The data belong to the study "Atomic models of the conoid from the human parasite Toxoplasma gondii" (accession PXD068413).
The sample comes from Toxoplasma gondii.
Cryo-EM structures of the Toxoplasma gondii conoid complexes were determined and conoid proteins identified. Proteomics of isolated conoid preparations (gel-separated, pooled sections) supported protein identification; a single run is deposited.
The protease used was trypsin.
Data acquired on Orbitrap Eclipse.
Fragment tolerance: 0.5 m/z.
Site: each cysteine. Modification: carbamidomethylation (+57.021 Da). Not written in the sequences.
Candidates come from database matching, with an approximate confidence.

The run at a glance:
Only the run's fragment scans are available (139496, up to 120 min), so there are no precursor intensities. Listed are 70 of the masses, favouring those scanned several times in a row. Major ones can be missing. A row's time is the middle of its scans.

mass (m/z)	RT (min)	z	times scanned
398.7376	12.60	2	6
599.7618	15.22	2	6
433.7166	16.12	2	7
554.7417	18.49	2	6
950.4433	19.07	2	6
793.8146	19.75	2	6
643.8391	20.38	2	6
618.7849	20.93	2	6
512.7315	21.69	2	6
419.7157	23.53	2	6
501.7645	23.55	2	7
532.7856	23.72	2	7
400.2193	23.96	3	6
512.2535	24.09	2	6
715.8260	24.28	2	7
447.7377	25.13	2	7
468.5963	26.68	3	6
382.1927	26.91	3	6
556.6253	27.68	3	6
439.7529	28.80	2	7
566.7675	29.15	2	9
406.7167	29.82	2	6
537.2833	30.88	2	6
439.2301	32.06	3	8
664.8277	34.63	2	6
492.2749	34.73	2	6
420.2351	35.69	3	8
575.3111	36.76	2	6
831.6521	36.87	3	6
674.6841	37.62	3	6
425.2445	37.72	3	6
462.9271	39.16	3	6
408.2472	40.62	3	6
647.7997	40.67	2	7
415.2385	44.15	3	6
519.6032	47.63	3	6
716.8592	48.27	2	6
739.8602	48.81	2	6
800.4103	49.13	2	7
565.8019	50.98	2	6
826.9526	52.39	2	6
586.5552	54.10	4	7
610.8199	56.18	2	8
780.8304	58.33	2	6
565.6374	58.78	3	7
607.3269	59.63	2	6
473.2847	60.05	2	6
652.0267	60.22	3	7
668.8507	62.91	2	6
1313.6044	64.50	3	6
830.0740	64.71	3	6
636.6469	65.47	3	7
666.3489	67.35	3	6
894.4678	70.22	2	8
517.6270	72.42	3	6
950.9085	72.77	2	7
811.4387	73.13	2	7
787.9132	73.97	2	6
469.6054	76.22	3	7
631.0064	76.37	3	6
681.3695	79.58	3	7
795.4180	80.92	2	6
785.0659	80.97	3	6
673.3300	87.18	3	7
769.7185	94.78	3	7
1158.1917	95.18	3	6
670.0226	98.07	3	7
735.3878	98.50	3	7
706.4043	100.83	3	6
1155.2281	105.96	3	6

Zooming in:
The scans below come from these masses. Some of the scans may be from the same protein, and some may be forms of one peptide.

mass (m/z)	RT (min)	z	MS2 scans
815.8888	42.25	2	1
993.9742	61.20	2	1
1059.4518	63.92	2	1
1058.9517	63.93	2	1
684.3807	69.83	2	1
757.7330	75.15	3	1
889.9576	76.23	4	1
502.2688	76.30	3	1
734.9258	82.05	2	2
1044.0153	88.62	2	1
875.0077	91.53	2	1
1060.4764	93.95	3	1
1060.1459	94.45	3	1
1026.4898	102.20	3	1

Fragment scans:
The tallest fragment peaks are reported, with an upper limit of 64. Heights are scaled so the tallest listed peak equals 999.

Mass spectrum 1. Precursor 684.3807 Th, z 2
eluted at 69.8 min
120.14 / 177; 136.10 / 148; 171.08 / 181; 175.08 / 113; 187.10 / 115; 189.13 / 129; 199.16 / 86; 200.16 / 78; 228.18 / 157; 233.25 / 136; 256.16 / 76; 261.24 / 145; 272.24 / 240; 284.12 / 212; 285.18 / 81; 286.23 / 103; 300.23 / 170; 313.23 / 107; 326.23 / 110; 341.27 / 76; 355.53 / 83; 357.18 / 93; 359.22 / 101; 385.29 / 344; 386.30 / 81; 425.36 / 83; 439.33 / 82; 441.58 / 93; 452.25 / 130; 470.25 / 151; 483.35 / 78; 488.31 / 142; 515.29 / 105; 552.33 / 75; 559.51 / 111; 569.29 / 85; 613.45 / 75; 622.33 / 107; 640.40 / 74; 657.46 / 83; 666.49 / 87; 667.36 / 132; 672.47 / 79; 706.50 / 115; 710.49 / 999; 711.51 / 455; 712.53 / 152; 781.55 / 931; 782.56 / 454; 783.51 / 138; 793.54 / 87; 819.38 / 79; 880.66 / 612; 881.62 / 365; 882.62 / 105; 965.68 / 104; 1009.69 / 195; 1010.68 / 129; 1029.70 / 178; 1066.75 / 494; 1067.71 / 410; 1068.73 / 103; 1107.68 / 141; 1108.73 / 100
Putative peptide: STLGEVAPLDIPR
Probability: 99%
Annotated peaks: 710.49 -> y6, 781.55 -> y7, 880.66 -> y8, 1066.75 -> y10, 711.51 -> y6 iso1, 782.56 -> y7 iso1, 1067.71 -> y10 iso1, 881.62 -> y8 iso1, 385.29 -> y3, 272.24 -> y2, 1009.69 -> y9, 171.08 -> b2-H2O, 470.25 -> b5-H2O, 488.31 -> b5, 189.13 -> b2, 1010.68 -> y9 iso1, 175.08 -> y1, 359.22 -> b4, 569.29 -> b6-H2O, 386.30 -> y3 iso1, 483.35 -> y4-NH3, 341.27 -> b4-H2O, 613.45 -> y5, 640.40 -> b7-H2O

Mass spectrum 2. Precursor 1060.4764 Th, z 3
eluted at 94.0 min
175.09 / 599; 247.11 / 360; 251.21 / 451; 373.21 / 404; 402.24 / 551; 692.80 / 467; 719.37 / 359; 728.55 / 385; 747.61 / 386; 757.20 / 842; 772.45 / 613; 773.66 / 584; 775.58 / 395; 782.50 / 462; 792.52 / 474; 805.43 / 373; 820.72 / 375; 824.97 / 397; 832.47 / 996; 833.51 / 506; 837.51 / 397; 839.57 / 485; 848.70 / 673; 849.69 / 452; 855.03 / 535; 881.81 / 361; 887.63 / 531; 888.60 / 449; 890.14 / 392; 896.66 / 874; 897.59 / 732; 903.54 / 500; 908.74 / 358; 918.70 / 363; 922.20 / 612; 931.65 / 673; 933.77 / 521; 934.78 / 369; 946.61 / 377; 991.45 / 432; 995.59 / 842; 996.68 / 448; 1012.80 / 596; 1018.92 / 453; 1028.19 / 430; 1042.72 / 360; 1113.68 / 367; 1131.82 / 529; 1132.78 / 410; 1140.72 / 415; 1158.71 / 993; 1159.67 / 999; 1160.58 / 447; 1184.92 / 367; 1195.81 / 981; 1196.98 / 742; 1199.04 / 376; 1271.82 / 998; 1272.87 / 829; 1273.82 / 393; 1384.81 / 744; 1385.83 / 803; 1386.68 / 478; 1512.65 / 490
Putative peptide: unassigned

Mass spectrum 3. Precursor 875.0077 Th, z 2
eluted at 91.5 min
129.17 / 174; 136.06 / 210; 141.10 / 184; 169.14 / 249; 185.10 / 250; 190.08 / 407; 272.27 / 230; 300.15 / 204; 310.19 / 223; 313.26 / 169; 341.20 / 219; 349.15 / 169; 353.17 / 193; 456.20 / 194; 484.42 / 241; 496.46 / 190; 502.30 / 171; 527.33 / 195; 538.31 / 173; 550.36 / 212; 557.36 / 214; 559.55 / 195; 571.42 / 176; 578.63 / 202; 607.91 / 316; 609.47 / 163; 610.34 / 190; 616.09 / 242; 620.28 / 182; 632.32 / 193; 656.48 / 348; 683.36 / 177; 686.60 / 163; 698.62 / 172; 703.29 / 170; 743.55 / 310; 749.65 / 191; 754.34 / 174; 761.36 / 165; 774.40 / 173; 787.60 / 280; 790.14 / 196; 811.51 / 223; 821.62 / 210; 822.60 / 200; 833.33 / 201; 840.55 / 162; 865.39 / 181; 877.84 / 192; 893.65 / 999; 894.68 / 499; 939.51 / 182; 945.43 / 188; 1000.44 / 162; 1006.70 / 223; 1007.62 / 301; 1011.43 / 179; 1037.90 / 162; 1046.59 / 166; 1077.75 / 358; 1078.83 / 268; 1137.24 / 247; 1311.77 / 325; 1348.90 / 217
Putative peptide: LWTTGLAIPVGIAPSPR
Probability: 99%
Annotated peaks: 893.65 -> y9, 894.68 -> y9 iso1, 1077.75 -> y11, 743.55 -> b7, 1078.83 -> y11 iso1, 484.42 -> b4-H2O, 272.27 -> y2 or a2, 1006.70 -> y10, 1348.90 -> y14, 300.15 -> b2, 527.33 -> y5, 456.20 -> y4, 502.30 -> b4

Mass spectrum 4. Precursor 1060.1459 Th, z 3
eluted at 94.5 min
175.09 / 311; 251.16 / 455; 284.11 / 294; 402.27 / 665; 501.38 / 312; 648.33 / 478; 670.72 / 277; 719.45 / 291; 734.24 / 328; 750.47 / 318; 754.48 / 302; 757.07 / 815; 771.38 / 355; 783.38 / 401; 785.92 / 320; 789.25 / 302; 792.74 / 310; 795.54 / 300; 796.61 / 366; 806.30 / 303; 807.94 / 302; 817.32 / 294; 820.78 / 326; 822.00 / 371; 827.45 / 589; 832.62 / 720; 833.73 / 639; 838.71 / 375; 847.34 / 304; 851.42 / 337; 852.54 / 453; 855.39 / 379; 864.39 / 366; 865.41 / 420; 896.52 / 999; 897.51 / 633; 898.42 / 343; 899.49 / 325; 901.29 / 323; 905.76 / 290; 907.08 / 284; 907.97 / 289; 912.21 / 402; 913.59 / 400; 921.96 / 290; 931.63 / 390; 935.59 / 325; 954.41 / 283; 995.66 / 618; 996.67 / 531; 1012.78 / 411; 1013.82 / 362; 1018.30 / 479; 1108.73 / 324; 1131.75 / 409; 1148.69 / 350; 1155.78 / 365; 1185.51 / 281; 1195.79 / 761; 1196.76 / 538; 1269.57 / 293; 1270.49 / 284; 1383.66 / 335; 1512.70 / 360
Putative peptide: DAETAAGHEEEENEAEGDVSLVTM(ox)FVGGIR
Probability: 99%
Annotated peaks: 896.52 -> y8, 757.07 -> b14++, 1195.79 -> y11, 402.27 -> y4, 897.51 -> y8 iso1, 995.66 -> y9, 1196.76 -> y11 iso1, 648.33 -> y6, 855.39 -> y23+++, 1512.70 -> b14, 1383.66 -> b13, 1108.73 -> y10, 501.38 -> y5, 175.09 -> y1, 792.74 -> b15++, 795.54 -> y7, 1269.57 -> b12, 1270.49 -> b12 iso1

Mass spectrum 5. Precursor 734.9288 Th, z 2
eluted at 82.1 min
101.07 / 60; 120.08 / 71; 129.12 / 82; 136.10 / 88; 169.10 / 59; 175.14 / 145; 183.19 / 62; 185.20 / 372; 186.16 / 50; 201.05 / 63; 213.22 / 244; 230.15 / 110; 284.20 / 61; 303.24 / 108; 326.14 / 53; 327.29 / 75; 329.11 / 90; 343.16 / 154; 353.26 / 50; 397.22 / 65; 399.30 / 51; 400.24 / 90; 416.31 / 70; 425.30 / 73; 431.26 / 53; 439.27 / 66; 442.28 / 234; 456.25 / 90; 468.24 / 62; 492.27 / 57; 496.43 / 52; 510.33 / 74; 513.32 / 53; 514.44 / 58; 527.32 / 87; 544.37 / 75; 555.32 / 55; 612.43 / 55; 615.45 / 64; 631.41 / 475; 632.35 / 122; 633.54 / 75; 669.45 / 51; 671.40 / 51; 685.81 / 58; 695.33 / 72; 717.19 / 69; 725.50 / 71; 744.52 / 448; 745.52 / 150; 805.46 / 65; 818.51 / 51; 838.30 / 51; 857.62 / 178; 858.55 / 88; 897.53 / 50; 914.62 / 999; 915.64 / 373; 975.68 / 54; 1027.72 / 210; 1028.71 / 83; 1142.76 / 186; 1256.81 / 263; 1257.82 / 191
Putative peptide: LVNDLGLLSQLQR
Probability: 99%
Annotated peaks: 914.62 -> y8, 631.41 -> y5, 744.52 -> y6, 915.64 -> y8 iso1, 185.20 -> a2, 1256.81 -> y11, 213.22 -> b2, 442.28 -> b4, 1027.72 -> y9, 1257.82 -> y11 iso1, 1142.76 -> y10, 857.62 -> y7, 745.52 -> y6 iso1, 175.14 -> y1, 632.35 -> y5 iso1, 303.24 -> y2, 858.55 -> y7 iso1, 527.32 -> y4-NH3 or a5, 1028.71 -> y9 iso1, 327.29 -> b3, 544.37 -> y4, 425.30 -> b4-NH3, 725.50 -> b7, 416.31 -> y3, 514.44 -> y9++, 612.43 -> b6, 555.32 -> b5, 399.30 -> y3-NH3

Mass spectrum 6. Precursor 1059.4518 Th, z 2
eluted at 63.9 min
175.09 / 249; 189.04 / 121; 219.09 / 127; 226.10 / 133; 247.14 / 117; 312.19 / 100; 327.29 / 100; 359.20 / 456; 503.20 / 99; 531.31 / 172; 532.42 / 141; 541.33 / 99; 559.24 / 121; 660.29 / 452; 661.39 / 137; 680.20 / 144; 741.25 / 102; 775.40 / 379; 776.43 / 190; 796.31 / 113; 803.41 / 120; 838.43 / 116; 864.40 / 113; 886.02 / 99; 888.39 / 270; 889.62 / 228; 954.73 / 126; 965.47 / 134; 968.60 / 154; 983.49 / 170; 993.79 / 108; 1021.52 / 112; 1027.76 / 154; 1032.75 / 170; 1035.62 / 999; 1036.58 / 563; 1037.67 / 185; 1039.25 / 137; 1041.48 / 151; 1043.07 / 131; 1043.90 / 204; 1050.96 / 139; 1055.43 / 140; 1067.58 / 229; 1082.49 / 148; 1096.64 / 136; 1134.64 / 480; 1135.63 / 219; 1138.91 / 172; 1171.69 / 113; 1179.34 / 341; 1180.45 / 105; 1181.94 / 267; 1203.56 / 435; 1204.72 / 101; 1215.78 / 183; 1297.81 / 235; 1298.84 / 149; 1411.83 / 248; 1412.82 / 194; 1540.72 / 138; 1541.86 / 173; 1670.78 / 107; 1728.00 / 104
Putative peptide: TSDSGEENYVFLDEGDSPR isolated at M+1
Probability: 99%
Annotated peaks: 1035.62 -> y9, 1036.58 -> y9 iso1, 1134.64 -> y10, 359.20 -> y3, 660.29 -> y6, 775.40 -> y7, 888.39 -> y8, 175.09 -> y1, 1411.83 -> y12, 1297.81 -> y11, 1135.63 -> y10 iso1, 1412.82 -> y12 iso1, 776.43 -> y7 iso1, 531.31 -> y5, 983.49 -> b9, 1298.84 -> y11 iso1, 1082.49 -> b10, 1540.72 -> y13, 661.39 -> y6 iso1, 559.24 -> b6-H2O, 189.04 -> b2, 803.41 -> b8-NH3

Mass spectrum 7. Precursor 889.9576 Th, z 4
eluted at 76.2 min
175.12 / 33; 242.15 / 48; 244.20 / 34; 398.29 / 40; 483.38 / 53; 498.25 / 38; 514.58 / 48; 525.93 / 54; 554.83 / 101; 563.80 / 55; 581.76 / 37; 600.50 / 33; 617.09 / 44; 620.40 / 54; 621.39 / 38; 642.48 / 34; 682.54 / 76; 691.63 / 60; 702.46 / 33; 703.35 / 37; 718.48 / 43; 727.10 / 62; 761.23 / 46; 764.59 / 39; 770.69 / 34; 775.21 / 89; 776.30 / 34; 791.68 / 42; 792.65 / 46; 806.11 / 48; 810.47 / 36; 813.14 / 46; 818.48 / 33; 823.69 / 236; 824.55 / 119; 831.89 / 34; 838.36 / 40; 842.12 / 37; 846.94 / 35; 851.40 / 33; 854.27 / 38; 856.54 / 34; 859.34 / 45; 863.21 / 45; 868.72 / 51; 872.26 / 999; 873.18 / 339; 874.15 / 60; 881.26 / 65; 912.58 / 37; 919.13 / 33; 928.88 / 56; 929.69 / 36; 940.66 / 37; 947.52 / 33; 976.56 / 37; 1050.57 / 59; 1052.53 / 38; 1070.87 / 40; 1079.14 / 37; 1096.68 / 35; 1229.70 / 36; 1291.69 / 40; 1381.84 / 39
Putative peptide: LQGASGPAGATASGATTAETLPPPQQVALETLQHER isolated at M+1
Probability: 90%
Annotated peaks: 872.26 -> y15++, 823.69 -> y14++, 554.83 -> b14-H2O++, 775.21 -> y13++, 242.15 -> b2, 514.58 -> b6, 1381.84 -> b17-H2O, 912.58 -> y7, 810.47 -> b10, 1096.68 -> y9, 175.12 -> y1

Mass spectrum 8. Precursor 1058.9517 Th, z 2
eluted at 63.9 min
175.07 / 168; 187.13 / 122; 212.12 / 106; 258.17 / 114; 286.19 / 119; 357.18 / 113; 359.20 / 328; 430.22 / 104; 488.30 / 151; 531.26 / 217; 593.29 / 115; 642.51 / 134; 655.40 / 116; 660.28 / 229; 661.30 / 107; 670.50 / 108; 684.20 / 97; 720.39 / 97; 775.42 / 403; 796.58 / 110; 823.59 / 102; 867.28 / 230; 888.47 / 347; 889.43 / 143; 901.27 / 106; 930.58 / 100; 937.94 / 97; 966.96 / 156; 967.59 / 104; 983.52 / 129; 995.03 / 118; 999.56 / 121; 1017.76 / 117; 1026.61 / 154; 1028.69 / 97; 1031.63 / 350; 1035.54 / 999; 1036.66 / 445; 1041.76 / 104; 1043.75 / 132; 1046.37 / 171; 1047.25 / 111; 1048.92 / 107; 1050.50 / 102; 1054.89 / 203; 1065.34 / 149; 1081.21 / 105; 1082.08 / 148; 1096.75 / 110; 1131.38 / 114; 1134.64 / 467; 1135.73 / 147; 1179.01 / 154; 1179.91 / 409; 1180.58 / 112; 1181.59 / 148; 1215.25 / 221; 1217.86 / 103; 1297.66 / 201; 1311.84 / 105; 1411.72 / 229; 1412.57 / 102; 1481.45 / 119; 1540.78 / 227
Putative peptide: TSDSGEENYVFLDEGDSPR
Probability: 99%
Annotated peaks: 1035.54 -> y9, 1134.64 -> y10, 1036.66 -> y9 iso1, 775.42 -> y7, 888.47 -> y8, 359.20 -> y3, 1411.72 -> y12, 660.28 -> y6, 1540.78 -> y13, 531.26 -> y5, 1297.66 -> y11, 175.07 -> y1, 1135.73 -> y10 iso1, 889.43 -> y8 iso1, 983.52 -> b9, 286.19 -> b3-H2O, 661.30 -> y6 iso1, 430.22 -> b5-H2O, 1412.57 -> y12 iso1

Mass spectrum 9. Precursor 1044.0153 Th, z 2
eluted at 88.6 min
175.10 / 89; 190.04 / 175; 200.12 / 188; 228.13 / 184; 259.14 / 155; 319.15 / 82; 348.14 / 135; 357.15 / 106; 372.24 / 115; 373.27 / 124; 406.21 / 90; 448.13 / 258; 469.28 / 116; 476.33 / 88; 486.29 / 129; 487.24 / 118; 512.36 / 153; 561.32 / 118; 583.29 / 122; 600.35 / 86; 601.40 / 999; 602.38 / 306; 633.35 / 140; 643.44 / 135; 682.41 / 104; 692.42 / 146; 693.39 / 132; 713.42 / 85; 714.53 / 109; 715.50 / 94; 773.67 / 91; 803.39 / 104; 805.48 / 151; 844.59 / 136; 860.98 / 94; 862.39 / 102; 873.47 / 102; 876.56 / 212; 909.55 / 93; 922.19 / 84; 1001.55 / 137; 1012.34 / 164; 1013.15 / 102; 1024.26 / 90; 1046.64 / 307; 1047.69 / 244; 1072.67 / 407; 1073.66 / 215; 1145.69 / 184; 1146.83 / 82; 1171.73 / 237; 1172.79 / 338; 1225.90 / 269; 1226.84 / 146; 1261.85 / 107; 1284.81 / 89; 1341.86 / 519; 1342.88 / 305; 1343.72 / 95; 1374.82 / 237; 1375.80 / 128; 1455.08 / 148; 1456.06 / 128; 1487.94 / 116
Putative peptide: NIDEQLNDVGLALSEATER
Probability: 99%
Annotated peaks: 1046.64 -> y10, 1047.69 -> y10 iso1, 1374.82 -> y13, 876.56 -> y8, 200.12 -> a2, 228.13 -> b2, 1145.69 -> y11, 805.48 -> y7, 692.42 -> y6, 1375.80 -> y13 iso1, 583.29 -> b5-NH3, 1487.94 -> y14, 175.10 -> y1, 476.33 -> y4, 600.35 -> b5, 713.42 -> b6, 1146.83 -> y11 iso1

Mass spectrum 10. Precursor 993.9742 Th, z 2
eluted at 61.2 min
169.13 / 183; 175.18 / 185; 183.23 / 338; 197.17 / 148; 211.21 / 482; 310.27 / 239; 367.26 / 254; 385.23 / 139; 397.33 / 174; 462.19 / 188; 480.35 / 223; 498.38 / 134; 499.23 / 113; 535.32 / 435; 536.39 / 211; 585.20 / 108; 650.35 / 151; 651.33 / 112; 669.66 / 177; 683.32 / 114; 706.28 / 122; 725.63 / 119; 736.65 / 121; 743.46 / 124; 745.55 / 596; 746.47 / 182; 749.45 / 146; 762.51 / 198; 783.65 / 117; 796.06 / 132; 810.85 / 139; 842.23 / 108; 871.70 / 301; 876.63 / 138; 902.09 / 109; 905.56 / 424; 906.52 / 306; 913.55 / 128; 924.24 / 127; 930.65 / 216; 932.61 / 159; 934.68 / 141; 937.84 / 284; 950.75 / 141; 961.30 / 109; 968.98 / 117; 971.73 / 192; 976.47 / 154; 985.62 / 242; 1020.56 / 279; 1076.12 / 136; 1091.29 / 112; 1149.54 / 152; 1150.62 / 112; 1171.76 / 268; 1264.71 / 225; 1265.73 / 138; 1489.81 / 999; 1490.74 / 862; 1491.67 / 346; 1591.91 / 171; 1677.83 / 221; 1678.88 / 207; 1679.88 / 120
Putative peptide: LPVSTPQDEDGVVDCSLR
Probability: 99%
Annotated peaks: 1489.81 -> y13, 1490.74 -> y13 iso1, 745.55 -> y13++, 211.21 -> b2, 535.32 -> y4, 905.56 -> y8, 183.23 -> a2, 906.52 -> y8 iso1, 1020.56 -> y9, 310.27 -> b3, 1264.71 -> y11, 480.35 -> b5-H2O, 1677.83 -> y15, 1678.88 -> y15 iso1, 175.18 -> y1, 397.33 -> b4, 1149.54 -> y10, 650.35 -> y5, 749.45 -> y6, 1265.73 -> y11 iso1, 498.38 -> b5, 796.06 -> y14++, 1150.62 -> y10 iso1

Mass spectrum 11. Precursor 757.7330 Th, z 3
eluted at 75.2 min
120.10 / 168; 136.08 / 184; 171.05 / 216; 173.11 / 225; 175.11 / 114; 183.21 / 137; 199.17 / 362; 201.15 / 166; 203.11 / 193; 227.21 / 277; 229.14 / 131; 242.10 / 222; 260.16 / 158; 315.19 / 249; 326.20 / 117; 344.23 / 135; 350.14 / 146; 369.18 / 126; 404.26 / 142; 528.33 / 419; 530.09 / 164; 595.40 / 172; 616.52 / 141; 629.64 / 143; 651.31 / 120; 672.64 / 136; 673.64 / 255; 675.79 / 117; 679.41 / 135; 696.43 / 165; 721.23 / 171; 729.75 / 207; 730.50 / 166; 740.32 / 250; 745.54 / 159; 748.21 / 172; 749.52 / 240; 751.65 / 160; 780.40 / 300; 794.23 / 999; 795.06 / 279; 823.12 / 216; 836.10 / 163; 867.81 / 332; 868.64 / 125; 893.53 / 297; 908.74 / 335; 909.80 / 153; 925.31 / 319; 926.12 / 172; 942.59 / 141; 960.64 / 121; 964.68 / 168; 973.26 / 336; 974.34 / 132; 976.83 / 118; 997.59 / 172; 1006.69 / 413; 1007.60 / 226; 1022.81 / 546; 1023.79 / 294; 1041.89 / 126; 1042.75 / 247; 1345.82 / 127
Putative peptide: LIVEGNWISGAAVGDRIDAGEK isolated at M+1
Probability: 99%
Annotated peaks: 1022.81 -> y20++, 199.17 -> a2, 973.26 -> y19++, 908.74 -> y18++, 925.31 -> b8 or b18-H2O++, 227.21 -> b2, 673.64 -> y14++, 315.19 -> y3-H2O, 823.12 -> y16++, 729.75 -> y15++, 751.65 -> prec-H2O+++, 260.16 -> y5++, 404.26 -> y4, 1345.82 -> y14, 960.64 -> y9 or b19-H2O++, 326.20 -> b3

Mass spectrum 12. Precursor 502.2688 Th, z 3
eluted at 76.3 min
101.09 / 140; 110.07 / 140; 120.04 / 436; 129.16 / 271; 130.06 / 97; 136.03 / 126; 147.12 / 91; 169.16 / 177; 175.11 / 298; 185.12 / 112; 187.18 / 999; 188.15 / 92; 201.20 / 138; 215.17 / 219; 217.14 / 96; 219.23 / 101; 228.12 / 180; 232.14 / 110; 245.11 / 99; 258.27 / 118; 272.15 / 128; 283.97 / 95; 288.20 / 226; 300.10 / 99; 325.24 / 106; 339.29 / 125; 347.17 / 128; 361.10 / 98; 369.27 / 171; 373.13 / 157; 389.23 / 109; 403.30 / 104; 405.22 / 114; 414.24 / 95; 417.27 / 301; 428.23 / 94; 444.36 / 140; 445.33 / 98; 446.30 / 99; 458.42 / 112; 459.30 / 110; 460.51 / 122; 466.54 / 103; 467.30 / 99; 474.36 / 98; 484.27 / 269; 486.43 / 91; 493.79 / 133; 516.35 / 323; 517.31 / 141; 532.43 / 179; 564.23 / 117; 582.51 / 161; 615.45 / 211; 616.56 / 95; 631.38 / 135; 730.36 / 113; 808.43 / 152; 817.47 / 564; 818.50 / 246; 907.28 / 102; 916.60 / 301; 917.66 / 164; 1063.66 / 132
Putative peptide: TLGGIFVSDVFHGR
Probability: 99%
Annotated peaks: 187.18 -> a2, 817.47 -> y7, 120.04 -> F immonium, 516.35 -> y4, 916.60 -> y8, 175.11 -> y1, 818.50 -> y7 iso1, 215.17 -> b2, 615.45 -> y5, 532.43 -> y9++, 369.27 -> y3, 917.66 -> y8 iso1, 517.31 -> y4 iso1, 110.07 -> H immonium, 1063.66 -> y9, 272.15 -> b3, 730.36 -> y6, 185.12 -> y3++, 232.14 -> y2, 616.56 -> y5 iso1, 486.43 -> b10-H2O++

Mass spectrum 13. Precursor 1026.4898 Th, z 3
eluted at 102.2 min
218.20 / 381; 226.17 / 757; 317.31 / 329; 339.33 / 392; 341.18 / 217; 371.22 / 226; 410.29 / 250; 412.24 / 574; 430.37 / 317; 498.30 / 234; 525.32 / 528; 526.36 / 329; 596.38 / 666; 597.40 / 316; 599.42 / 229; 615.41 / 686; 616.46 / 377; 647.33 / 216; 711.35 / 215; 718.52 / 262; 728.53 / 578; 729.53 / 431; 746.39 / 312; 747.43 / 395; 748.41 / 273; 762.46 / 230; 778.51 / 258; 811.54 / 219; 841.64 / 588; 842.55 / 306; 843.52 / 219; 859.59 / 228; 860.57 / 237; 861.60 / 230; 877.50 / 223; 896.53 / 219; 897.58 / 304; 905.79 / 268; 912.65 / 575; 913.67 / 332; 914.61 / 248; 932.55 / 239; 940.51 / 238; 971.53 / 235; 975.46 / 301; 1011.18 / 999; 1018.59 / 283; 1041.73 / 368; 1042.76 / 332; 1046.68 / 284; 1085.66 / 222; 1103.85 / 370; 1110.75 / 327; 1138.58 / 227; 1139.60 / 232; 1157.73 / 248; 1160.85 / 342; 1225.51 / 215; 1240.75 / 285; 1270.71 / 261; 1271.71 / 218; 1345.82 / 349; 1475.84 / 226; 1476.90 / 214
Putative peptide: ADPQIAGGDM(ox)QGIANFDDGM(ox)EALINALVAK
Probability: 99%
Annotated peaks: 615.41 -> y6, 596.38 -> b6, 841.64 -> y8, 728.53 -> y7, 912.65 -> y9, 412.24 -> b4, 525.32 -> b5, 218.20 -> y2, 1041.73 -> y10, 913.67 -> y9 iso1, 317.31 -> y3, 430.37 -> y4, 597.40 -> b6 iso1, 842.55 -> y8 iso1, 1270.71 -> b13, 1139.60 -> b12-H2O, 859.59 -> b17++, 1475.84 -> y14, 1271.71 -> b13 iso1, 1476.90 -> y14 iso1

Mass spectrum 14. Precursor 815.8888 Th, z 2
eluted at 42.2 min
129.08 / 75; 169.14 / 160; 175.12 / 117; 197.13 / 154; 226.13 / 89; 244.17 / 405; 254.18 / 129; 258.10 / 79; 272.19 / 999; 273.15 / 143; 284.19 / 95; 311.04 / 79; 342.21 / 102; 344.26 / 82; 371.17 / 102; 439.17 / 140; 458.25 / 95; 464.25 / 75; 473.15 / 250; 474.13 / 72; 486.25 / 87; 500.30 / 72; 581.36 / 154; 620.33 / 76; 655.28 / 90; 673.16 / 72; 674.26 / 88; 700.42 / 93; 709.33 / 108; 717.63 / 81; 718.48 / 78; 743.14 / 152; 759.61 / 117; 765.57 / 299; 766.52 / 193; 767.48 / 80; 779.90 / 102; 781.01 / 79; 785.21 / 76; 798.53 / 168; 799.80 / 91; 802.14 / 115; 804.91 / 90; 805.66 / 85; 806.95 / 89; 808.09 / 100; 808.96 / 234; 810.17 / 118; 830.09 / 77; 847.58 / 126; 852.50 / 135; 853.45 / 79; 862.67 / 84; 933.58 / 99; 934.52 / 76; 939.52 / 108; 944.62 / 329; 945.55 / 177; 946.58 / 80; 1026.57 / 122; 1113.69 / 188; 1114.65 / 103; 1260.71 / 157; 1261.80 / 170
Putative peptide: SSPVFSSSSPSPPDPR
Probability: 99%
Annotated peaks: 272.19 -> y2 or b3, 244.17 -> a3, 765.57 -> y7, 766.52 -> y7 iso1, 1113.69 -> y11, 1260.71 -> y12, 581.36 -> y5, 852.50 -> y8, 254.18 -> b3-H2O or y2-H2O, 1026.57 -> y10, 175.12 -> b2 or y1, 939.52 -> y9, 1114.65 -> y11 iso1, 371.17 -> b4, 806.95 -> prec-H2O++, 853.45 -> y8 iso1, 500.30 -> b5-H2O

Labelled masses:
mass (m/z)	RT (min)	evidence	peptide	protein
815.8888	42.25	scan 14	SSPVFSSSSPSPPDPR	Protoporphyrinogen oxidase (S8G9Y6)
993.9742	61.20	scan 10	LPVSTPQDEDGVVDCSLR	Protoporphyrinogen oxidase (S8G9Y6)
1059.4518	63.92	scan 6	TSDSGEENYVFLDEGDSPR isolated at M+1	Protoporphyrinogen oxidase (S8G9Y6)
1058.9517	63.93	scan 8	TSDSGEENYVFLDEGDSPR	Protoporphyrinogen oxidase (S8G9Y6)
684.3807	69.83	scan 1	STLGEVAPLDIPR	Transmembrane protein (S8EU05)
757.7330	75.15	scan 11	LIVEGNWISGAAVGDRIDAGEK isolated at M+1	Protoporphyrinogen oxidase (S8G9Y6)
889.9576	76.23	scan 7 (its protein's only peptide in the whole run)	LQGASGPAGATASGATTAETLPPPQQVALETLQHER isolated at M+1	Nucleoporin NSP1-like C-terminal domain-containing protein (S8EZ04) (rests on one peptide)
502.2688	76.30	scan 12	TLGGIFVSDVFHGR	Protoporphyrinogen oxidase (S8G9Y6)
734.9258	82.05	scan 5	LVNDLGLLSQLQR	Protoporphyrinogen oxidase (S8G9Y6)
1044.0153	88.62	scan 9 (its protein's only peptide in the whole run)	NIDEQLNDVGLALSEATER	Nucleoporin NSP1-like C-terminal domain-containing protein (S8EZ04) (rests on one peptide)
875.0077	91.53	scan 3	LWTTGLAIPVGIAPSPR	Transmembrane protein (S8EU05)
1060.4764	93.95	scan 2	not assigned	-
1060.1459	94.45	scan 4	DAETAAGHEEEENEAEGDVSLVTM(ox)FVGGIR	Protoporphyrinogen oxidase (S8G9Y6)
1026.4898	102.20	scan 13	ADPQIAGGDM(ox)QGIANFDDGM(ox)EALINALVAK	Protoporphyrinogen oxidase (S8G9Y6)

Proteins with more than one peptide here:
- Scans 1 and 3: 2 peptides of Transmembrane protein (TGME49_223600, S8EU05). These scans cover residues 143-159 and 576-588 of its 744 residues.
- Scans 4, 5, 6, 8, 10, 11, 12, 13 and 14: 8 peptides of Protoporphyrinogen oxidase (TGME49_272490, S8G9Y6). These scans cover residues 252-264, 344-359, 504-551, 682-700, 822-835, 849-878 and 990-1011 of its 1028 residues.
- Scans 7 and 9: 2 peptides of Nucleoporin NSP1-like C-terminal domain-containing protein (TGME49_273850, S8EZ04). These scans cover residues 491-526 and 657-675 of its 723 residues.